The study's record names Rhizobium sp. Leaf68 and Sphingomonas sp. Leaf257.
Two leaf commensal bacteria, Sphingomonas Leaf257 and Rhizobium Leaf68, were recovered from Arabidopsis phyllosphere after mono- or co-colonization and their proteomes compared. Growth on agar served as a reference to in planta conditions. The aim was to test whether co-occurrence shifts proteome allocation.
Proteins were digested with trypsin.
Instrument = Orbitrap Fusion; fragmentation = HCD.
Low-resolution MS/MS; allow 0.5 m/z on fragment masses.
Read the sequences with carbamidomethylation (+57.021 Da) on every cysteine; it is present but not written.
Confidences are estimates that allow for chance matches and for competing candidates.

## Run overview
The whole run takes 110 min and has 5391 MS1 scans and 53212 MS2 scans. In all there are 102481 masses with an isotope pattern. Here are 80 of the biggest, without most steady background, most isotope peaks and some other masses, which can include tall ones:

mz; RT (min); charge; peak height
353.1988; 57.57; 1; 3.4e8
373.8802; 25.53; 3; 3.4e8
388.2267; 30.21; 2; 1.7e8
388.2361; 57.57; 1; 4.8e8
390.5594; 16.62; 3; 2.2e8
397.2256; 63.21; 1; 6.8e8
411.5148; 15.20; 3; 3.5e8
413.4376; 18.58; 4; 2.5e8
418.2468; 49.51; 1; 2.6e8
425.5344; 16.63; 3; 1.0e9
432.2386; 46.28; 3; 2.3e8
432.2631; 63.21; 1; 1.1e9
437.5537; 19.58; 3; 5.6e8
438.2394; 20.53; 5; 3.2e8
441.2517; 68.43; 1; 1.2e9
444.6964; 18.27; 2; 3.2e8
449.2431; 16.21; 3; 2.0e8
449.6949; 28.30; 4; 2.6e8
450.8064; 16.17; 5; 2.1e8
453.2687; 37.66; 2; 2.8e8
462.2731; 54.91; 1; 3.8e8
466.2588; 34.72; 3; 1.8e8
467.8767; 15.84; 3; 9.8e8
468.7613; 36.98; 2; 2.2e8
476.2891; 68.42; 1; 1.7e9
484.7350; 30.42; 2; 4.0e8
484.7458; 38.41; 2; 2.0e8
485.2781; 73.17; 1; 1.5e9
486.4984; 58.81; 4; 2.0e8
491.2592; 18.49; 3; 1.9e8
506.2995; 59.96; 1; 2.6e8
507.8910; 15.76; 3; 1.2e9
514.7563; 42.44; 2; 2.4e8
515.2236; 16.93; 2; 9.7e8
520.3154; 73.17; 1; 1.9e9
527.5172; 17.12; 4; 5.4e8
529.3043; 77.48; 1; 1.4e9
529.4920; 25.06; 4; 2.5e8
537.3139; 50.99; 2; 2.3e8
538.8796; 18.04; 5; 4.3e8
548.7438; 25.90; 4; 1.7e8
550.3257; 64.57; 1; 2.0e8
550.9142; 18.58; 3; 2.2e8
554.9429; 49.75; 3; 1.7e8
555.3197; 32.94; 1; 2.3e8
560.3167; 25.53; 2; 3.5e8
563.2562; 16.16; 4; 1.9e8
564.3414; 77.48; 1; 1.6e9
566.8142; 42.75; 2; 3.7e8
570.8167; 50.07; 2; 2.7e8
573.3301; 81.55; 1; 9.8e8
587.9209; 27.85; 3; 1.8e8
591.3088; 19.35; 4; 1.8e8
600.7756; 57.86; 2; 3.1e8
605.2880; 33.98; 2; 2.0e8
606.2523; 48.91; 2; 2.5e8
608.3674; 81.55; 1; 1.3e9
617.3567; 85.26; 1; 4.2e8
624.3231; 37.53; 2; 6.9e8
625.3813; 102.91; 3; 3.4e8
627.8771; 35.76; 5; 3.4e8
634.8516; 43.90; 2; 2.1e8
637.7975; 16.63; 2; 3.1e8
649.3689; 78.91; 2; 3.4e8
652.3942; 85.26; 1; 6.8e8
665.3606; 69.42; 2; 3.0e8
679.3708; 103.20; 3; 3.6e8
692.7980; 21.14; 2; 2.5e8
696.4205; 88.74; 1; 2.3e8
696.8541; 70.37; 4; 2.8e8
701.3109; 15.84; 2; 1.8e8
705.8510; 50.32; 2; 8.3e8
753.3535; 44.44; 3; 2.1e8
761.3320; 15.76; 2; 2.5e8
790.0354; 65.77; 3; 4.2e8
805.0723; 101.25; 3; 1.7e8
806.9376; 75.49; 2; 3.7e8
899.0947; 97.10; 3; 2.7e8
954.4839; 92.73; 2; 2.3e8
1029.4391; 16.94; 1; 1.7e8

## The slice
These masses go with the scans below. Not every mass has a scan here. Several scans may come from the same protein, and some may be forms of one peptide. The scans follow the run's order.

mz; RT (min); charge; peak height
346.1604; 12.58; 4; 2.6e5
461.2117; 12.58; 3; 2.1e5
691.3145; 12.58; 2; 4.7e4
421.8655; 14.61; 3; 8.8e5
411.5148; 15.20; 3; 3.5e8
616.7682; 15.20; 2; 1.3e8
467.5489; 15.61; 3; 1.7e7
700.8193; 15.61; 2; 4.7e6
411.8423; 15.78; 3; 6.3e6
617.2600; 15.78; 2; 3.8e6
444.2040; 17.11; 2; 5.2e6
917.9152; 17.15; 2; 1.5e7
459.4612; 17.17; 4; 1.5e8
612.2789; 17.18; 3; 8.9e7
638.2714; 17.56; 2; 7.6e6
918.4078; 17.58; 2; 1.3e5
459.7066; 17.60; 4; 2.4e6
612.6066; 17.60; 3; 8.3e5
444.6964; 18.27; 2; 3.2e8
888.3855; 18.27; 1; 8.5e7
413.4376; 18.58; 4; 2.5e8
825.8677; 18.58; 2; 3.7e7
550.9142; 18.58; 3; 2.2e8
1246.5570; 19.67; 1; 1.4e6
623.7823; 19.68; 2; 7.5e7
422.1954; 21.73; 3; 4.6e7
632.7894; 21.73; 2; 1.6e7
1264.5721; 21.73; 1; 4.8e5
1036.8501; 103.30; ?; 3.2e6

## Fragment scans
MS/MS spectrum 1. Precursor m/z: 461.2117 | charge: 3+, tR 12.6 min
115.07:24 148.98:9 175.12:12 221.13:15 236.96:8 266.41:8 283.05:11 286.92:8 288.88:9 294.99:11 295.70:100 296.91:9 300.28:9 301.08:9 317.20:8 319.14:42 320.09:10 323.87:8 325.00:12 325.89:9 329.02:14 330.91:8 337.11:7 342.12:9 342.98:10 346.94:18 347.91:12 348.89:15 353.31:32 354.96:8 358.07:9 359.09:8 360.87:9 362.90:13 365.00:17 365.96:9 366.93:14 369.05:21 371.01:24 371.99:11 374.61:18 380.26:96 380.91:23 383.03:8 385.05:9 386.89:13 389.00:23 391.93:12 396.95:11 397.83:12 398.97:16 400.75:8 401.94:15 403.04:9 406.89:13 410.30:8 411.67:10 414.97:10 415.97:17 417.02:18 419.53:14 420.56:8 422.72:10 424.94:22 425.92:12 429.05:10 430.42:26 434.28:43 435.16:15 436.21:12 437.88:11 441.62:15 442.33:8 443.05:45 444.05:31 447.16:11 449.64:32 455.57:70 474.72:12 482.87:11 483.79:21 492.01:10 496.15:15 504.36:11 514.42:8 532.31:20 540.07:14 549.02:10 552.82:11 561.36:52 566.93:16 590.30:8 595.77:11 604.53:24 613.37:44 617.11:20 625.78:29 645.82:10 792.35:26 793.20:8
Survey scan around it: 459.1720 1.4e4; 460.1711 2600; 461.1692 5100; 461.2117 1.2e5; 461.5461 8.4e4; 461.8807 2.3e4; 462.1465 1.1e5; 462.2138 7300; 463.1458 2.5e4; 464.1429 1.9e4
Candidate peptides:
- GGENRYDRDSGR [0.90]
Assigned peaks:
| m/z | ion |
|---|---|
| 175.12 | y1 +R |
| 319.14 | y3 +SG |
| 434.28 | y4 +D |
| 590.30 | y5 +R |
| 295.70 | y5^2 |
| 353.31 | y6^2 +D |
| 380.26 | y9^3 +NRY |
| 115.07 | b2 +GG |
| 358.07 | b4 +EN |
| 792.35 | b7 +RYD |
| 396.95 | b7^2 |
| 474.72 | b8^2 +R |
| 532.31 | b9^2 +D |
| 604.53 | b11^2 +SG |
| 455.57 | precursor-H2O^3 |
| 435.16 | y4 13C |
| 793.20 | b7 13C |

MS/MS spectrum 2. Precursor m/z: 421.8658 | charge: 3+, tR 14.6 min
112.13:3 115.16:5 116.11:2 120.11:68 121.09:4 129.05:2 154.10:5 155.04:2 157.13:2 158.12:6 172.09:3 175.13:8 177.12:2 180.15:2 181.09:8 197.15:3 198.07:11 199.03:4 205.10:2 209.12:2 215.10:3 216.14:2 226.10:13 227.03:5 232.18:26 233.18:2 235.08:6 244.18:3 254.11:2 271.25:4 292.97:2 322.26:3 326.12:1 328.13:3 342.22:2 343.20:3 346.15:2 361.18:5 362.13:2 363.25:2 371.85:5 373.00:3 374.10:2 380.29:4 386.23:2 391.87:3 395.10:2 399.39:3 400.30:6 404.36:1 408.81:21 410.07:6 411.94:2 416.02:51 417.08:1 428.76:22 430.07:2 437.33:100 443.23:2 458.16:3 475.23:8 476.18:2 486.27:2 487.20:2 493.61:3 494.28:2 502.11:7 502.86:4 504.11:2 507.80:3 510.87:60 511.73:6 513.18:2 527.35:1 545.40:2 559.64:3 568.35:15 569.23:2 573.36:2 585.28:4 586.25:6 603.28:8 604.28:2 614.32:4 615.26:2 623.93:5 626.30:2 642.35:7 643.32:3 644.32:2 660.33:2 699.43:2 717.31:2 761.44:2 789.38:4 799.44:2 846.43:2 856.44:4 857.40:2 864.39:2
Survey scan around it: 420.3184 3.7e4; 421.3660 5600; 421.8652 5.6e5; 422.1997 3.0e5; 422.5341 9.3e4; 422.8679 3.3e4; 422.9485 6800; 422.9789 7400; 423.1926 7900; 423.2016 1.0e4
Candidate peptides:
- QDFGGRQNEGR [0.99]
Assigned peaks:
| m/z | ion |
|---|---|
| 175.13 | y1 +R |
| 232.18 | y2 +G |
| 361.18 | y3 +E |
| 181.09 | y3^2 |
| 475.23 | y4 +N |
| 603.28 | y5 +Q |
| 380.29 | y6^2 +R |
| 408.81 | y7^2 +G |
| 437.33 | y8^2 +G |
| 510.87 | y9^2 +F |
| 568.35 | y10^2 +D |
| 789.38 | b7 |
| 158.12 | y1-NH3 |
| 343.20 | y3-H2O |
| 226.10 | b2-H2O |
| 416.02 | precursor-H2O^3 |
| 120.11 | immonium F |
| 476.18 | y4 13C |
| 604.28 | y5 13C |

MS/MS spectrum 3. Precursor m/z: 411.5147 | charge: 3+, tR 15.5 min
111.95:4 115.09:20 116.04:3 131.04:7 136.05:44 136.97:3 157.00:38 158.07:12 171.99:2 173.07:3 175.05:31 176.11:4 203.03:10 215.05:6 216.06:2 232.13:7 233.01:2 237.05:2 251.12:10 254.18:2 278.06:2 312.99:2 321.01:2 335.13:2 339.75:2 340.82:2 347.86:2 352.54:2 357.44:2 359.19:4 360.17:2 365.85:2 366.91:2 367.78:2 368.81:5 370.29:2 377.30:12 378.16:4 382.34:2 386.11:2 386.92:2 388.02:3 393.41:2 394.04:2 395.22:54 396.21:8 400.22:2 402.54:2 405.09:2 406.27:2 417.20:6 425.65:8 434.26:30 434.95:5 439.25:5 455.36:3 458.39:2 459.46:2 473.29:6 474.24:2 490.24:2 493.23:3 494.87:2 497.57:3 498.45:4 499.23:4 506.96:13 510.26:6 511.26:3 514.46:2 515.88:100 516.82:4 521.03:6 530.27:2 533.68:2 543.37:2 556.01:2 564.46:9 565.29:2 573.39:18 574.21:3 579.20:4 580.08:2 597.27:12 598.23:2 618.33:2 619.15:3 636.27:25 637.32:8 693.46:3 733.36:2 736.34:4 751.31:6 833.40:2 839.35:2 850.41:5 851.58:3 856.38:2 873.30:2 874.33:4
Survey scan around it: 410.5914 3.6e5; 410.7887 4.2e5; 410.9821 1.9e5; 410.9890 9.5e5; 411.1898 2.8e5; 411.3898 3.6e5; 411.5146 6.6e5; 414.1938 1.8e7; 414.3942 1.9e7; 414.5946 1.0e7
Candidate peptides:
- SDYNRSDYGR [0.99]
Assigned peaks:
| m/z | ion |
|---|---|
| 232.13 | y2 +GR |
| 395.22 | y3 +Y |
| 510.26 | y4 +D |
| 597.27 | y5 +S |
| 377.30 | y6^2 +R |
| 434.26 | y7^2 +N |
| 515.88 | y8^2 +Y |
| 573.39 | y9^2 +D |
| 203.03 | b2 +SD |
| 636.27 | b5 +YNR |
| 157.00 | y1-H2O |
| 506.96 | y8-H2O^2 |
| 564.46 | y9-H2O^2 |
| 175.05 | y1 or a2 |
| 425.65 | y7-NH3^2 or y7-H2O^2 |
| 136.05 | immonium Y |
| 396.21 | y3 13C |
| 598.23 | y5 13C |
| 637.32 | b5 13C |

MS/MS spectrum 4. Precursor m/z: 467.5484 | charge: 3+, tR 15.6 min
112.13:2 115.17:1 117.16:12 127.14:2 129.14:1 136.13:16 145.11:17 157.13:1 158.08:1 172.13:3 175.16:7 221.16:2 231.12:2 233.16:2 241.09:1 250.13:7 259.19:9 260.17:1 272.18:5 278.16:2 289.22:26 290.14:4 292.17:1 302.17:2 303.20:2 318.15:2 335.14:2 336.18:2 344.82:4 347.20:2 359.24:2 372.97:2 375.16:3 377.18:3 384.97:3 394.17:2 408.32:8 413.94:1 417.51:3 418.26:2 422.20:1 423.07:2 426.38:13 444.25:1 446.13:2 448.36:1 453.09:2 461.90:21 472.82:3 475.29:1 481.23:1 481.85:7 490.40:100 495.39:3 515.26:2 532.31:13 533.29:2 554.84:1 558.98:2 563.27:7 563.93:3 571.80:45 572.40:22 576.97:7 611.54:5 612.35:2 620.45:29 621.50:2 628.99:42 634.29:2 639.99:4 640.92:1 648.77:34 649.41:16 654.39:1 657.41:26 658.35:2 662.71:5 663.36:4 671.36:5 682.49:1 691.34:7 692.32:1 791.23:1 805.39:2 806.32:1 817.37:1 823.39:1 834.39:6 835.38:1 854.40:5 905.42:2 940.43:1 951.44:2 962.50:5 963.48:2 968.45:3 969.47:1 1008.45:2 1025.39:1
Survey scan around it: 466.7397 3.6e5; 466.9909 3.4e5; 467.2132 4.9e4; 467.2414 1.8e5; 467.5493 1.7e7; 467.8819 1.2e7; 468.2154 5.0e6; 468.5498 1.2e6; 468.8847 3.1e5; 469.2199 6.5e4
Candidate peptides:
- SGNYGAYRGGENR [0.99]
Assigned peaks:
| m/z | ion |
|---|---|
| 175.16 | y1 +R |
| 289.22 | y2 +N |
| 532.31 | y5 +GGE |
| 344.82 | y6^2 +R |
| 490.40 | y9^2 +GAY |
| 571.80 | y10^2 +Y |
| 628.99 | y11^2 +N |
| 657.41 | y12^2 +G |
| 145.11 | b2 +SG |
| 259.19 | b3 +N |
| 272.18 | y2-NH3 |
| 671.36 | y6-NH3 |
| 834.39 | y7-NH3 |
| 962.50 | y9-NH3 |
| 117.16 | a2 |
| 394.17 | a4 |
| 426.38 | y7^2 or b8-H2O^2 |
| 136.13 | immonium Y |
| 835.38 | y7-NH3 13C |
| 963.48 | y9-NH3 13C |

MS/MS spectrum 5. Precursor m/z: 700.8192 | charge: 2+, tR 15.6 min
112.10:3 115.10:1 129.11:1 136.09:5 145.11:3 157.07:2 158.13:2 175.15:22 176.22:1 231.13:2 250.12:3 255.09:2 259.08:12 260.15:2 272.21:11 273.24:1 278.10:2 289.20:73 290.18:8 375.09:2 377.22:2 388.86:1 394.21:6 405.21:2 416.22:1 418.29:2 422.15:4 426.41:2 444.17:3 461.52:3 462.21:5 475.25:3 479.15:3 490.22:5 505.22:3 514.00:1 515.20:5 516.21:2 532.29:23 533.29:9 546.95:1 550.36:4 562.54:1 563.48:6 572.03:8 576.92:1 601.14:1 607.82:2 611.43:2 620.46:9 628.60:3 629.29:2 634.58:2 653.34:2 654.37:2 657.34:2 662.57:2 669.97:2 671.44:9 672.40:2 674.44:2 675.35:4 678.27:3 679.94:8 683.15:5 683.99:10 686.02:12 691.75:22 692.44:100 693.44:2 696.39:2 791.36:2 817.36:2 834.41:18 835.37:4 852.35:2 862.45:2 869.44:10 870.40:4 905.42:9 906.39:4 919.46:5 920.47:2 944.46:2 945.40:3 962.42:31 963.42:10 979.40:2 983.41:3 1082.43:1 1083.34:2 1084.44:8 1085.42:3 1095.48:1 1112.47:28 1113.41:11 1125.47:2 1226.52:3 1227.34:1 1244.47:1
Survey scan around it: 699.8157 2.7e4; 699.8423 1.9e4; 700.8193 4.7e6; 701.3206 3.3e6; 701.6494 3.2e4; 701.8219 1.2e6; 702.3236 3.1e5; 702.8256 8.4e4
The same neutral mass as scan 4, in a different charge state and at about the same time. Shared peaks include scan 4's b2, b3, y1, y2, y5, y9^2 and y12^2.
Candidate peptides:
- SGNYGAYRGGENR [0.99]
Assigned peaks:
| m/z | ion |
|---|---|
| 175.15 | y1 +R |
| 289.20 | y2 +N |
| 418.29 | y3 +E |
| 475.25 | y4 +G |
| 532.29 | y5 +G |
| 490.22 | y9^2 |
| 657.34 | y12^2 +GNY |
| 145.11 | b2 +SG |
| 259.08 | b3 +N |
| 422.15 | b4 +Y |
| 479.15 | b5 +G |
| 550.36 | b6 +A |
| 869.44 | b8 +YR |
| 983.41 | b10 +GG |
| 1112.47 | b11 +E |
| 1226.52 | b12 +N |
| 157.07 | y1-H2O |
| 272.21 | y2-NH3 |
| 515.20 | y5-NH3 |
| 671.44 | y6-NH3 |
| 834.41 | y7-NH3 |
| 905.42 | y8-NH3 |
| 962.42 | y9-NH3 |
| 1125.47 | y10-NH3 |
| 462.21 | b5-NH3 |
| 394.21 | a4 |
| 691.75 | precursor-H2O^2 |
| 136.09 | immonium Y |
| 533.29 | y5 13C |
| 672.40 | y6-NH3 13C |
| 835.37 | y7-NH3 13C |
| 870.40 | b8 13C |
| 906.39 | y8-NH3 13C |
| 963.42 | y9-NH3 13C |
| 1113.41 | b11 13C |
| 1227.34 | b12 13C |

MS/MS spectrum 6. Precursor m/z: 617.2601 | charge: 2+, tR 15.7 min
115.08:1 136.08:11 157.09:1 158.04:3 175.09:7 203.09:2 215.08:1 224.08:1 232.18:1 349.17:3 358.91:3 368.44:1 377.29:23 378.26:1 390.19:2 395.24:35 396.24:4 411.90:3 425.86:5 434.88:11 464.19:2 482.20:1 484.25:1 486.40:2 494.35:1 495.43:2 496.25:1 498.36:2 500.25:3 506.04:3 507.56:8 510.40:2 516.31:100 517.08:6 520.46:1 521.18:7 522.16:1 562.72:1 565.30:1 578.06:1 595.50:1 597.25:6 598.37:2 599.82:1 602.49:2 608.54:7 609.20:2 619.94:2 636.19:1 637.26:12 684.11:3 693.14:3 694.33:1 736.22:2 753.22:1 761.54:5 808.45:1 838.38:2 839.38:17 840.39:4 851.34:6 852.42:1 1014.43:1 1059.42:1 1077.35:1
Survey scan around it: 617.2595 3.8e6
Compared with scan 3, the neutral mass is about 0.98 Da heavier. Shared peaks include that scan's b2, y3, y5 and y8^2.
Candidate peptides:
- SDYN[Deamidated]RSDYGR [0.99]
Assigned peaks:
| m/z | ion |
|---|---|
| 395.24 | y3 +YGR |
| 597.25 | y5 +SD |
| 434.88 | y7^2 +N[Deamidated]R |
| 516.31 | y8^2 +Y |
| 203.09 | b2 +SD |
| 637.26 | b5 +YN[Deamidated]R |
| 839.38 | b7 +SD |
| 158.04 | y1-NH3 |
| 851.34 | y7-NH3 |
| 425.86 | y7-H2O^2 |
| 507.56 | y8-H2O^2 |
| 377.29 | y6^2 or y3-H2O |
| 136.08 | immonium Y |
| 396.24 | y3 13C |
| 598.37 | y5 13C |
| 840.39 | b7 13C |
| 852.42 | y7-NH3 13C |

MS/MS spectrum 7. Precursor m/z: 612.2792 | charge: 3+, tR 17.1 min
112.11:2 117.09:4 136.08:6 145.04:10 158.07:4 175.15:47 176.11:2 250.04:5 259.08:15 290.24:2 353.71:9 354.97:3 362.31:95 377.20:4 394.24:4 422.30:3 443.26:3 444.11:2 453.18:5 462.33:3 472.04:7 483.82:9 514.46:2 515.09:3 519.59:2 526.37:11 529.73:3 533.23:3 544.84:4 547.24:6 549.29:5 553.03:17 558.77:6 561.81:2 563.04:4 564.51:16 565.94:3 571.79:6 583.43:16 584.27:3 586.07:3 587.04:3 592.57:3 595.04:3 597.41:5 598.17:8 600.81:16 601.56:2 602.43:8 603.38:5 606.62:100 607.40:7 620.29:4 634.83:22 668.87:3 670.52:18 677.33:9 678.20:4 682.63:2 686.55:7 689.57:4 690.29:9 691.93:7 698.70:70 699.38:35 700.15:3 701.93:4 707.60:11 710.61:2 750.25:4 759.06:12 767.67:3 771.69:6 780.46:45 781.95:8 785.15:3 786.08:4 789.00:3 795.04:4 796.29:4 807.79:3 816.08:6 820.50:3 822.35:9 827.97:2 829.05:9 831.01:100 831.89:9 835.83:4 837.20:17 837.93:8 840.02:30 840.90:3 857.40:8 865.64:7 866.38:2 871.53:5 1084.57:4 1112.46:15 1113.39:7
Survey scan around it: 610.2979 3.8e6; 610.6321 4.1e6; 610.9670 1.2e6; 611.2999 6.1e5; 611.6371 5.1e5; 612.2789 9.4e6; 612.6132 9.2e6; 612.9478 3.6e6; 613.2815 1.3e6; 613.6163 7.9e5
Compared with scan 5, this peptide measures about 434.19 Da heavier. Recurring here: scan 5's b2, b3, b4, b11 and y1. Shifted by that mass, divided by the ion's charge: scan 5's y9^2 to 707.60 (y12^2 here).
Candidate peptides:
- SGNYGAYRGGENRYDR [0.99]
Assigned peaks:
| m/z | ion |
|---|---|
| 175.15 | y1 +R |
| 290.24 | y2 +D |
| 453.18 | y3 +Y |
| 362.31 | y5^2 +NR |
| 561.81 | y9^2 |
| 707.60 | y12^2 +GAY |
| 789.00 | y13^2 +Y |
| 526.37 | y13^3 |
| 564.51 | y14^3 +N |
| 583.43 | y15^3 +G |
| 145.04 | b2 +SG |
| 259.08 | b3 +N |
| 422.30 | b4 +Y |
| 1112.46 | b11 |
| 831.01 | b15^2 |
| 553.03 | y9-H2O^2 |
| 117.09 | a2 |
| 822.35 | b15-NH3^2 or b15-H2O^2 |
| 606.62 | precursor-H2O^3 |
| 136.08 | immonium Y |
| 1113.39 | b11 13C |

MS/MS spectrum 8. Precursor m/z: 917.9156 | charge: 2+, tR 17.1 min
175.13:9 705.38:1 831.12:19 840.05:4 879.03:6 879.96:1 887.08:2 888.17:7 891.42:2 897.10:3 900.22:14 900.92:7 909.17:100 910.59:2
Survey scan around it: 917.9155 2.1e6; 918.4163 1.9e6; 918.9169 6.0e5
Candidate peptides:
- SGNYGAYRGGENRYDR [0.60]
- none of these [0.40]
Assigned peaks:
| m/z | ion |
|---|---|
| 175.13 | y1 +R |
| 831.12 | b15^2 |
| 705.38 | y5-H2O |
| 891.42 | y7-H2O |
| 909.17 | precursor-H2O^2 |

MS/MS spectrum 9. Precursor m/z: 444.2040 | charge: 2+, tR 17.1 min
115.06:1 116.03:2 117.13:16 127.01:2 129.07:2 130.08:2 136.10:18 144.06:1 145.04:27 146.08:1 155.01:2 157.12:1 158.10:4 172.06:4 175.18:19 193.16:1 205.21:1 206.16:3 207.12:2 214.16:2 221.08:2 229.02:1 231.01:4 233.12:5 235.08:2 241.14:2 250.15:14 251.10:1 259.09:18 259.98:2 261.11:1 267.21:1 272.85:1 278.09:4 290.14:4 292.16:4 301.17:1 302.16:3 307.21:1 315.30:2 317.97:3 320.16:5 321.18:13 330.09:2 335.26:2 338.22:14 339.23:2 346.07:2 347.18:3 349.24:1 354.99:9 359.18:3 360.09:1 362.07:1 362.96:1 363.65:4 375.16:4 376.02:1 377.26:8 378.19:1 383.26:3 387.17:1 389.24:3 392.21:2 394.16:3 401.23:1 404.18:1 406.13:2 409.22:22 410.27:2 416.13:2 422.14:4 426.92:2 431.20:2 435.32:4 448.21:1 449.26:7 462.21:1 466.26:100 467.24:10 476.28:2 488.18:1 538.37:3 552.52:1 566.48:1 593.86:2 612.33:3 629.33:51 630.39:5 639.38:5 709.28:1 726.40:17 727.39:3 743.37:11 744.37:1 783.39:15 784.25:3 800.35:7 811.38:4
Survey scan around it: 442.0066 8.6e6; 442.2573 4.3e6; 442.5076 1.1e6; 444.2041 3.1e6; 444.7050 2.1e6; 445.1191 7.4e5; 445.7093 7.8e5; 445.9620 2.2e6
Compared with scan 4, the neutral mass is about 513.23 Da lighter. Shared peaks include that scan's b2, b3 and y1.
Candidate peptides:
- SGNYGAYR [0.99]
Assigned peaks:
| m/z | ion |
|---|---|
| 175.18 | y1 +R |
| 338.22 | y2 +Y |
| 409.22 | y3 +A |
| 466.26 | y4 +G |
| 629.33 | y5 +Y |
| 743.37 | y6 +N |
| 800.35 | y7 +G |
| 145.04 | b2 +SG |
| 259.09 | b3 +N |
| 422.14 | b4 +Y |
| 158.10 | y1-NH3 |
| 320.16 | y2-H2O |
| 321.18 | y2-NH3 |
| 449.26 | y4-NH3 |
| 612.33 | y5-NH3 |
| 726.40 | y6-NH3 |
| 783.39 | y7-NH3 |
| 127.01 | b2-H2O |
| 241.14 | b3-H2O |
| 117.13 | a2 |
| 394.16 | a4 |
| 136.10 | immonium Y |
| 410.27 | y3 13C |
| 467.24 | y4 13C |
| 630.39 | y5 13C |
| 727.39 | y6-NH3 13C |
| 744.37 | y6 13C |
| 784.25 | y7-NH3 13C |

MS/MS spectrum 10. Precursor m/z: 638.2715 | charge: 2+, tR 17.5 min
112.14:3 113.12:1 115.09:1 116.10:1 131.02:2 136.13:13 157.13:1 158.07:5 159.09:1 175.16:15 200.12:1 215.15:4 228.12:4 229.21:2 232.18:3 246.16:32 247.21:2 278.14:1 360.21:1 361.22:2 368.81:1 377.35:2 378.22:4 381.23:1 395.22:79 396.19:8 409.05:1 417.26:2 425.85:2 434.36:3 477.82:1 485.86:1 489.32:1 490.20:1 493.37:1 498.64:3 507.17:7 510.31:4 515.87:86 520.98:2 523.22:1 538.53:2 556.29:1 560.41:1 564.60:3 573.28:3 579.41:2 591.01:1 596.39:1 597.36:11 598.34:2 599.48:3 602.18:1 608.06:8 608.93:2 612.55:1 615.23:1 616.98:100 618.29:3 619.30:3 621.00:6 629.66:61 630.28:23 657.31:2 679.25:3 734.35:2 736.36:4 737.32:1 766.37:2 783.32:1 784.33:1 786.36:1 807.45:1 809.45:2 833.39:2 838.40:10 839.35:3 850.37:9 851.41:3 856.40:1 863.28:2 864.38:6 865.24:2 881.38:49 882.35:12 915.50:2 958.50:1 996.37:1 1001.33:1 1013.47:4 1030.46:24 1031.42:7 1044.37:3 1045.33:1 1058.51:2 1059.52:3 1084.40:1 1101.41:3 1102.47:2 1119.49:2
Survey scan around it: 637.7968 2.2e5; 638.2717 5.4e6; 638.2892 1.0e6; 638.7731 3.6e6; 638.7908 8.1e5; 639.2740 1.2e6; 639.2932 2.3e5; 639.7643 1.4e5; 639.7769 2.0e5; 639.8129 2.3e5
Relative to scan 3, this peptide measures about 43.01 Da heavier. Recurring here: that scan's y2, y3, y4, y5, y7^2, y8^2 and y9^2. Shifted by that mass: that scan's b2 to 246.16, b5 to 679.25.
Candidate peptides:
- [Carbamyl]-SDYNRSDYGR [0.85]
- none of these [0.15]
Assigned peaks:
| m/z | ion |
|---|---|
| 175.16 | y1 +R |
| 232.18 | y2 +G |
| 395.22 | y3 +Y |
| 510.31 | y4 +D |
| 597.36 | y5 +S |
| 434.36 | y7^2 +NR |
| 1030.46 | y8 +Y |
| 515.87 | y8^2 |
| 573.28 | y9^2 +D |
| 246.16 | b2 +[Carbamyl]-SD |
| 679.25 | b5 +YNR |
| 766.37 | b6 +S |
| 881.38 | b7 +D |
| 1044.37 | b8 +Y |
| 1101.41 | b9 +G |
| 158.07 | y1-NH3 |
| 215.15 | y2-NH3 |
| 378.22 | y3-NH3 |
| 736.36 | y6-NH3 |
| 850.37 | y7-NH3 |
| 1013.47 | y8-NH3 |
| 228.12 | b2-H2O |
| 864.38 | b7-NH3 |
| 629.66 | precursor-H2O^2 |
| 136.13 | immonium Y |
| 396.19 | y3 13C |
| 598.34 | y5 13C |
| 737.32 | y6-NH3 13C |
| 851.41 | y7-NH3 13C |
| 865.24 | b7-NH3 13C |
| 882.35 | b7 13C |
| 1031.42 | y8 13C |
| 1045.33 | b8 13C |
| 1102.47 | b9 13C |

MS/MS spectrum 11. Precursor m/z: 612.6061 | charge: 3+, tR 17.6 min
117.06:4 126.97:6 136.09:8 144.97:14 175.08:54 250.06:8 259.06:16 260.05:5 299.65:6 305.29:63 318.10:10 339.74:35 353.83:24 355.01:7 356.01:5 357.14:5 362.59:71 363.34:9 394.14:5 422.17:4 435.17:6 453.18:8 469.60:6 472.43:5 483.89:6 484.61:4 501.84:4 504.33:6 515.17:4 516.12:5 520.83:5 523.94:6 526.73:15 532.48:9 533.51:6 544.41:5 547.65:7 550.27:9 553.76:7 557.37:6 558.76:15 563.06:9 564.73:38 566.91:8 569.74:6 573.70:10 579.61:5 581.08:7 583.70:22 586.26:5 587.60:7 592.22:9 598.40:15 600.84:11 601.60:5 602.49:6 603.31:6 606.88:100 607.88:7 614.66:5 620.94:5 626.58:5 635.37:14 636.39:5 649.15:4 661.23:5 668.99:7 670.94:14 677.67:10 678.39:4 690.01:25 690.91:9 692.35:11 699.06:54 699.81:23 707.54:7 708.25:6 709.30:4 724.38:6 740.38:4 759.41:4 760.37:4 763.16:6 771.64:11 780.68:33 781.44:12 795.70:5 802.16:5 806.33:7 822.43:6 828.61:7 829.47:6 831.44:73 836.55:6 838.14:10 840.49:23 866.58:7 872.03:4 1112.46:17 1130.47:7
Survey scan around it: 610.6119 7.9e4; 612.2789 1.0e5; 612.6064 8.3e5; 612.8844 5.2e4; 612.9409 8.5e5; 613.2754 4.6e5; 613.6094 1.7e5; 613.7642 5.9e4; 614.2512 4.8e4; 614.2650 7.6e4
Compared with scan 7, the neutral mass is about 0.98 Da heavier. Recurring here: that scan's b11, b15^2, y1, y3, y5^2, y13^3, y14^3 and y15^3.
Candidate peptides:
- SGNYGAYRGGEN[Deamidated]RYDR [0.98]
Assigned peaks:
| m/z | ion |
|---|---|
| 175.08 | y1 +R |
| 453.18 | y3 +YD |
| 305.29 | y4^2 +R |
| 724.38 | y5 +N[Deamidated] |
| 362.59 | y5^2 |
| 526.73 | y13^3 |
| 564.73 | y14^3 +N |
| 583.70 | y15^3 +G |
| 144.97 | b2 +SG |
| 259.06 | b3 +N |
| 422.17 | b4 +Y |
| 550.27 | b6 +GA |
| 1112.46 | b11 |
| 692.35 | b13^2 +N[Deamidated]R |
| 831.44 | b15^2 +YD |
| 592.22 | y4-NH3 |
| 126.97 | b2-H2O |
| 117.06 | a2 |
| 606.88 | precursor-H2O^3 |
| 136.09 | immonium Y |

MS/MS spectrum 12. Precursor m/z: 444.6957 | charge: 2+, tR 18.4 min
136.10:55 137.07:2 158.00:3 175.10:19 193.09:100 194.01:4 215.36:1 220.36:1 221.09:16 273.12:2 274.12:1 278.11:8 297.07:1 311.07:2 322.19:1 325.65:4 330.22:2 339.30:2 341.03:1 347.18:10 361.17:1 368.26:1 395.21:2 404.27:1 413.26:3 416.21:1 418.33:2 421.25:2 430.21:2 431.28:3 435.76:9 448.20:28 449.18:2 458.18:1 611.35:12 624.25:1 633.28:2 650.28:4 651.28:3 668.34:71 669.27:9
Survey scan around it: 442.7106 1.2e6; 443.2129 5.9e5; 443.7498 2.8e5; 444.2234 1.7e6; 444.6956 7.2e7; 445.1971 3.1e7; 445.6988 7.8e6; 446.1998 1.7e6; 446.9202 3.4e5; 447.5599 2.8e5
Candidate peptides:
- GYGYTGDR [0.99]
Assigned peaks:
| m/z | ion |
|---|---|
| 175.10 | y1 +R |
| 347.18 | y3 +GD |
| 448.20 | y4 +T |
| 611.35 | y5 +Y |
| 668.34 | y6 +G |
| 221.09 | b2 +GY |
| 278.11 | b3 +G |
| 158.00 | y1-NH3 |
| 273.12 | y2-NH3 |
| 431.28 | y4-NH3 |
| 650.28 | y6-H2O |
| 325.65 | y6-H2O^2 |
| 193.09 | a2 |
| 413.26 | a4 |
| 435.76 | precursor-H2O^2 |
| 136.10 | immonium Y |
| 449.18 | y4 13C |
| 669.27 | y6 13C |

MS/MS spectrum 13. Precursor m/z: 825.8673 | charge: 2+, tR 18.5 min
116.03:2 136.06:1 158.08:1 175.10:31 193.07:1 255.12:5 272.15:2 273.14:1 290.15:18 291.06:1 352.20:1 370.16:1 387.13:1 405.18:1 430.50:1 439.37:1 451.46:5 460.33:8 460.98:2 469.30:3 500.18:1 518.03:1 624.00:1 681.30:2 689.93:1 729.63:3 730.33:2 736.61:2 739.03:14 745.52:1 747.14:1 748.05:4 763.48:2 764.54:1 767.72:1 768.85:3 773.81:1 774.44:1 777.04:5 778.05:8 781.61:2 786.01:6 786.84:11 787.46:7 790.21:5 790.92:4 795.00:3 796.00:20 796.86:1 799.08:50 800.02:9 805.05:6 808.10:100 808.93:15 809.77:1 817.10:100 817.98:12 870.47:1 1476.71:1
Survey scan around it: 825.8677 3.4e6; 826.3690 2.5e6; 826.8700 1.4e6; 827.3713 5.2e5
Candidate peptides:
- GYGYTGDRYGRDDR [0.85]
- none of these [0.15]
Assigned peaks:
| m/z | ion |
|---|---|
| 175.10 | y1 +R |
| 290.15 | y2 +D |
| 405.18 | y3 +D |
| 469.30 | y7^2 |
| 681.30 | b12^2 |
| 739.03 | b13^2 +D |
| 272.15 | y2-H2O |
| 763.48 | y6-H2O |
| 460.33 | y7-H2O^2 |
| 817.10 | precursor-H2O^2 |
| 764.54 | y6-H2O 13C |

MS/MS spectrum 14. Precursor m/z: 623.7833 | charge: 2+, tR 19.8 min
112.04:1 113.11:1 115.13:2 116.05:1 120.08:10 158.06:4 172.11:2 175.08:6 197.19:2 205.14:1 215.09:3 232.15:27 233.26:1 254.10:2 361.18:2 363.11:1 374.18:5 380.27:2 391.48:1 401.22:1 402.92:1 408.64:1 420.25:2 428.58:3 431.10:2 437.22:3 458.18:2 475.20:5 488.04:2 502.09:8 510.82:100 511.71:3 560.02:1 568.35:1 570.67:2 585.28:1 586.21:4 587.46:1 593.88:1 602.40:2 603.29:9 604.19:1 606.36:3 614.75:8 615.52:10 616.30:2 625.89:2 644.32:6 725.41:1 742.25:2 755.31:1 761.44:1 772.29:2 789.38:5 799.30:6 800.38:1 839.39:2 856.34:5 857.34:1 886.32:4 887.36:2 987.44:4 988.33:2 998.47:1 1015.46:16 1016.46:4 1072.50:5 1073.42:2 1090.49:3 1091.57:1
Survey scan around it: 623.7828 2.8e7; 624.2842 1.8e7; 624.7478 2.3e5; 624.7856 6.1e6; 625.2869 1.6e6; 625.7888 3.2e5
Against scan 2, the neutral mass is about 17.02 Da lighter. The peaks in common include that scan's y1, y2, y4, y5, y8^2 and y9^2. Shifted by that mass: that scan's b7 to 772.29.
Candidate peptides:
- [Gln->pyro-Glu]-QDFGGRQNEGR [0.99]
Assigned peaks:
| m/z | ion |
|---|---|
| 175.08 | y1 +R |
| 232.15 | y2 +G |
| 475.20 | y4 +NE |
| 603.29 | y5 +Q |
| 437.22 | y8^2 +GGR |
| 510.82 | y9^2 +F |
| 374.18 | b3 +[Gln->pyro-Glu]-QDF |
| 644.32 | b6 +GGR |
| 772.29 | b7 +Q |
| 886.32 | b8 +N |
| 1015.46 | b9 +E |
| 1072.50 | b10 +G |
| 158.06 | y1-NH3 |
| 215.09 | y2-NH3 |
| 586.21 | y5-NH3 |
| 799.30 | y7-NH3 |
| 856.34 | y8-NH3 |
| 987.44 | a9 |
| 614.75 | precursor-H2O^2 |
| 615.52 | precursor-NH3^2 |
| 120.08 | immonium F |
| 604.19 | y5 13C |
| 800.38 | y7-NH3 13C |
| 857.34 | y8-NH3 13C |
| 887.36 | b8 13C |
| 1016.46 | b9 13C |
| 1073.42 | b10 13C |

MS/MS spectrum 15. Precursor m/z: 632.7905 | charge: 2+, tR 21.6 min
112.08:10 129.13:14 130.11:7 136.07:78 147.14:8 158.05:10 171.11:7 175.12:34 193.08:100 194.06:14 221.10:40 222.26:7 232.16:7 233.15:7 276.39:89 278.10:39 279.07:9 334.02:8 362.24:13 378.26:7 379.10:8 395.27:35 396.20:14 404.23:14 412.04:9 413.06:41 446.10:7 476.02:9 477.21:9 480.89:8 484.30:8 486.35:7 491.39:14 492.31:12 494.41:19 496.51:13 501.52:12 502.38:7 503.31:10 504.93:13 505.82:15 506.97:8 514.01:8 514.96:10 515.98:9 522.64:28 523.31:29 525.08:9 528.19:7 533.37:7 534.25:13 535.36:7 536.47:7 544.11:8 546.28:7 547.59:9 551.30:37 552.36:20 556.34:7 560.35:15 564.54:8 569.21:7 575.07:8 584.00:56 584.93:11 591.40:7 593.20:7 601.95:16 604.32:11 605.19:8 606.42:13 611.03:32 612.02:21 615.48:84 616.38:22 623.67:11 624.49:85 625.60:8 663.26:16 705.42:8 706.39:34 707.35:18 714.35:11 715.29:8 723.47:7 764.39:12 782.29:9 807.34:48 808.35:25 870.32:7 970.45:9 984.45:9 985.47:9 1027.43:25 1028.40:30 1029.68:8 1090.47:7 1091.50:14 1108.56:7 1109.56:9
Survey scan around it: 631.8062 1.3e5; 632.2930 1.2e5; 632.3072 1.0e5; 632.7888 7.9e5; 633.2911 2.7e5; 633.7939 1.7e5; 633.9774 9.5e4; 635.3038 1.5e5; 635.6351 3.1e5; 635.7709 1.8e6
Compared with scan 12, the neutral mass is about 376.19 Da heavier. The peaks in common include scan 12's b2, b3 and y1. Moved by the same mass: scan 12's y3 to 723.47 (y6 here).
Candidate peptides:
- GYGYTGDRYGR [0.99]
Assigned peaks:
| m/z | ion |
|---|---|
| 175.12 | y1 +R |
| 232.16 | y2 +G |
| 395.27 | y3 +Y |
| 551.30 | y4 +R |
| 723.47 | y6 +GD |
| 362.24 | y6^2 |
| 494.41 | y8^2 +YT |
| 604.32 | y10^2 +YG |
| 221.10 | b2 +GY |
| 278.10 | b3 +G |
| 714.35 | b7 |
| 870.32 | b8 +R |
| 1090.47 | b10 +YG |
| 158.05 | y1-NH3 |
| 378.26 | y3-NH3 |
| 533.37 | y4-H2O |
| 534.25 | y4-NH3 |
| 705.42 | y6-H2O |
| 807.34 | y7-NH3 |
| 970.45 | y8-NH3 |
| 1027.43 | y9-NH3 |
| 193.08 | a2 |
| 623.67 | precursor-H2O^2 |
| 136.07 | immonium Y |
| 808.35 | y7-NH3 13C |

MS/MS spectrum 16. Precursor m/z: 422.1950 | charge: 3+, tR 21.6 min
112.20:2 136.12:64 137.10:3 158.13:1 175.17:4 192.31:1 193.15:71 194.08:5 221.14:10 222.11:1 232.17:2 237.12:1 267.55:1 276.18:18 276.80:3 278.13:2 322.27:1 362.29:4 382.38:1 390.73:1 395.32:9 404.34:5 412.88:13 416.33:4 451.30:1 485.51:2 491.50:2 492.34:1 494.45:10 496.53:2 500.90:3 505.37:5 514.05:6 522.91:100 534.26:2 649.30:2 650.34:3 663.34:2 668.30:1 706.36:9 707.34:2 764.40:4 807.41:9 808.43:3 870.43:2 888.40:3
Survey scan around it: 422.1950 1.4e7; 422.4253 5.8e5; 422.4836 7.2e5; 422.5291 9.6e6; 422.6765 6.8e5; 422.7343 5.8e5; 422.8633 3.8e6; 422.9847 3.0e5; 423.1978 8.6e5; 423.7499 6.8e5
Same neutral mass as scan 15, in a different charge state and at about the same time. The peaks in common include that scan's b2, b8, y1, y3, y6^2 and y8^2.
Candidate peptides:
- GYGYTGDRYGR [0.99]
Assigned peaks:
| m/z | ion |
|---|---|
| 175.17 | y1 +R |
| 395.32 | y3 +YG |
| 276.18 | y4^2 +R |
| 362.29 | y6^2 +GD |
| 412.88 | y7^2 +T |
| 494.45 | y8^2 +Y |
| 522.91 | y9^2 +G |
| 221.14 | b2 +GY |
| 870.43 | b8 |
| 534.26 | y4-NH3 |
| 649.30 | y5-NH3 |
| 706.36 | y6-NH3 |
| 807.41 | y7-NH3 |
| 193.15 | a2 |
| 416.33 | precursor-H2O^3 |
| 136.12 | immonium Y |
| 707.34 | y6-NH3 13C |
| 808.43 | y7-NH3 13C |

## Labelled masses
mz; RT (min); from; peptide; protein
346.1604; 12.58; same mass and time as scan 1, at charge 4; GGENRYDRDSGR; DUF2171 domain-containing protein (A0ABU5LPN5)
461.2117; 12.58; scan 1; GGENRYDRDSGR; DUF2171 domain-containing protein (A0ABU5LPN5)
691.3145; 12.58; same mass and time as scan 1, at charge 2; GGENRYDRDSGR; DUF2171 domain-containing protein (A0ABU5LPN5)
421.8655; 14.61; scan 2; QDFGGRQNEGR; DUF2171 domain-containing protein (A0ABU5LPN5)
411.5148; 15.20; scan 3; SDYNRSDYGR; DUF2171 domain-containing protein (A0ABU5LPN5)
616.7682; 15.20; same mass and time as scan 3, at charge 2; SDYNRSDYGR; DUF2171 domain-containing protein (A0ABU5LPN5)
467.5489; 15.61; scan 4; SGNYGAYRGGENR; DUF2171 domain-containing protein (A0ABU5LPN5)
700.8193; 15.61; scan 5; SGNYGAYRGGENR; DUF2171 domain-containing protein (A0ABU5LPN5)
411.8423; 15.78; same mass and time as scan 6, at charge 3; SDYN[Deamidated]RSDYGR; DUF2171 domain-containing protein (A0ABU5LPN5)
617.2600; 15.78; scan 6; SDYN[Deamidated]RSDYGR; DUF2171 domain-containing protein (A0ABU5LPN5)
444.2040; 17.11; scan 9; SGNYGAYR; DUF2171 domain-containing protein (A0ABU5LPN5)
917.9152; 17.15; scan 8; SGNYGAYRGGENRYDR (uncertain); DUF2171 domain-containing protein (A0ABU5LPN5), if the peptide is right
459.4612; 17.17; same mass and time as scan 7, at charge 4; SGNYGAYRGGENRYDR; DUF2171 domain-containing protein (A0ABU5LPN5)
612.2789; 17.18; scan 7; SGNYGAYRGGENRYDR; DUF2171 domain-containing protein (A0ABU5LPN5)
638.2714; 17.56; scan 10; [Carbamyl]-SDYNRSDYGR; DUF2171 domain-containing protein (A0ABU5LPN5)
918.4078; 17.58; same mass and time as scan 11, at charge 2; SGNYGAYRGGEN[Deamidated]RYDR; DUF2171 domain-containing protein (A0ABU5LPN5)
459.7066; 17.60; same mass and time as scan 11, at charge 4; SGNYGAYRGGEN[Deamidated]RYDR; DUF2171 domain-containing protein (A0ABU5LPN5)
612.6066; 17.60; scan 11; SGNYGAYRGGEN[Deamidated]RYDR; DUF2171 domain-containing protein (A0ABU5LPN5)
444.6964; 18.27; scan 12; GYGYTGDR; DUF2171 domain-containing protein (A0ABU5LPN5)
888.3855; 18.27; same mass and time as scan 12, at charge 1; GYGYTGDR; DUF2171 domain-containing protein (A0ABU5LPN5)
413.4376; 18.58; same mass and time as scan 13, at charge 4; GYGYTGDRYGRDDR; DUF2171 domain-containing protein (A0ABU5LPN5)
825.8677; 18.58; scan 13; GYGYTGDRYGRDDR; DUF2171 domain-containing protein (A0ABU5LPN5)
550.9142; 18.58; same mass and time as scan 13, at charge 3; GYGYTGDRYGRDDR; DUF2171 domain-containing protein (A0ABU5LPN5)
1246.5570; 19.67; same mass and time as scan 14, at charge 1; [Gln->pyro-Glu]-QDFGGRQNEGR; DUF2171 domain-containing protein (A0ABU5LPN5)
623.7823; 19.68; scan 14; [Gln->pyro-Glu]-QDFGGRQNEGR; DUF2171 domain-containing protein (A0ABU5LPN5)
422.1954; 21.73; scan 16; GYGYTGDRYGR; DUF2171 domain-containing protein (A0ABU5LPN5)
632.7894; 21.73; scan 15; GYGYTGDRYGR; DUF2171 domain-containing protein (A0ABU5LPN5)
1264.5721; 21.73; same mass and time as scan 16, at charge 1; GYGYTGDRYGR; DUF2171 domain-containing protein (A0ABU5LPN5)
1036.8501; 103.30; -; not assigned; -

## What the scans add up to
- Scans 1, 2, 3, 4, 5, 6, 7, 9, 10, 11, 12, 13, 14, 15 and 16: 9 peptides of DUF2171 domain-containing protein (N4G62_07690, A0ABU5LPN5, Sphingomonas sanguinis). These scans cover residues 92-102, 108-127, 142-155 and 164-173 of its 433 residues. Scan 8 may belong here too.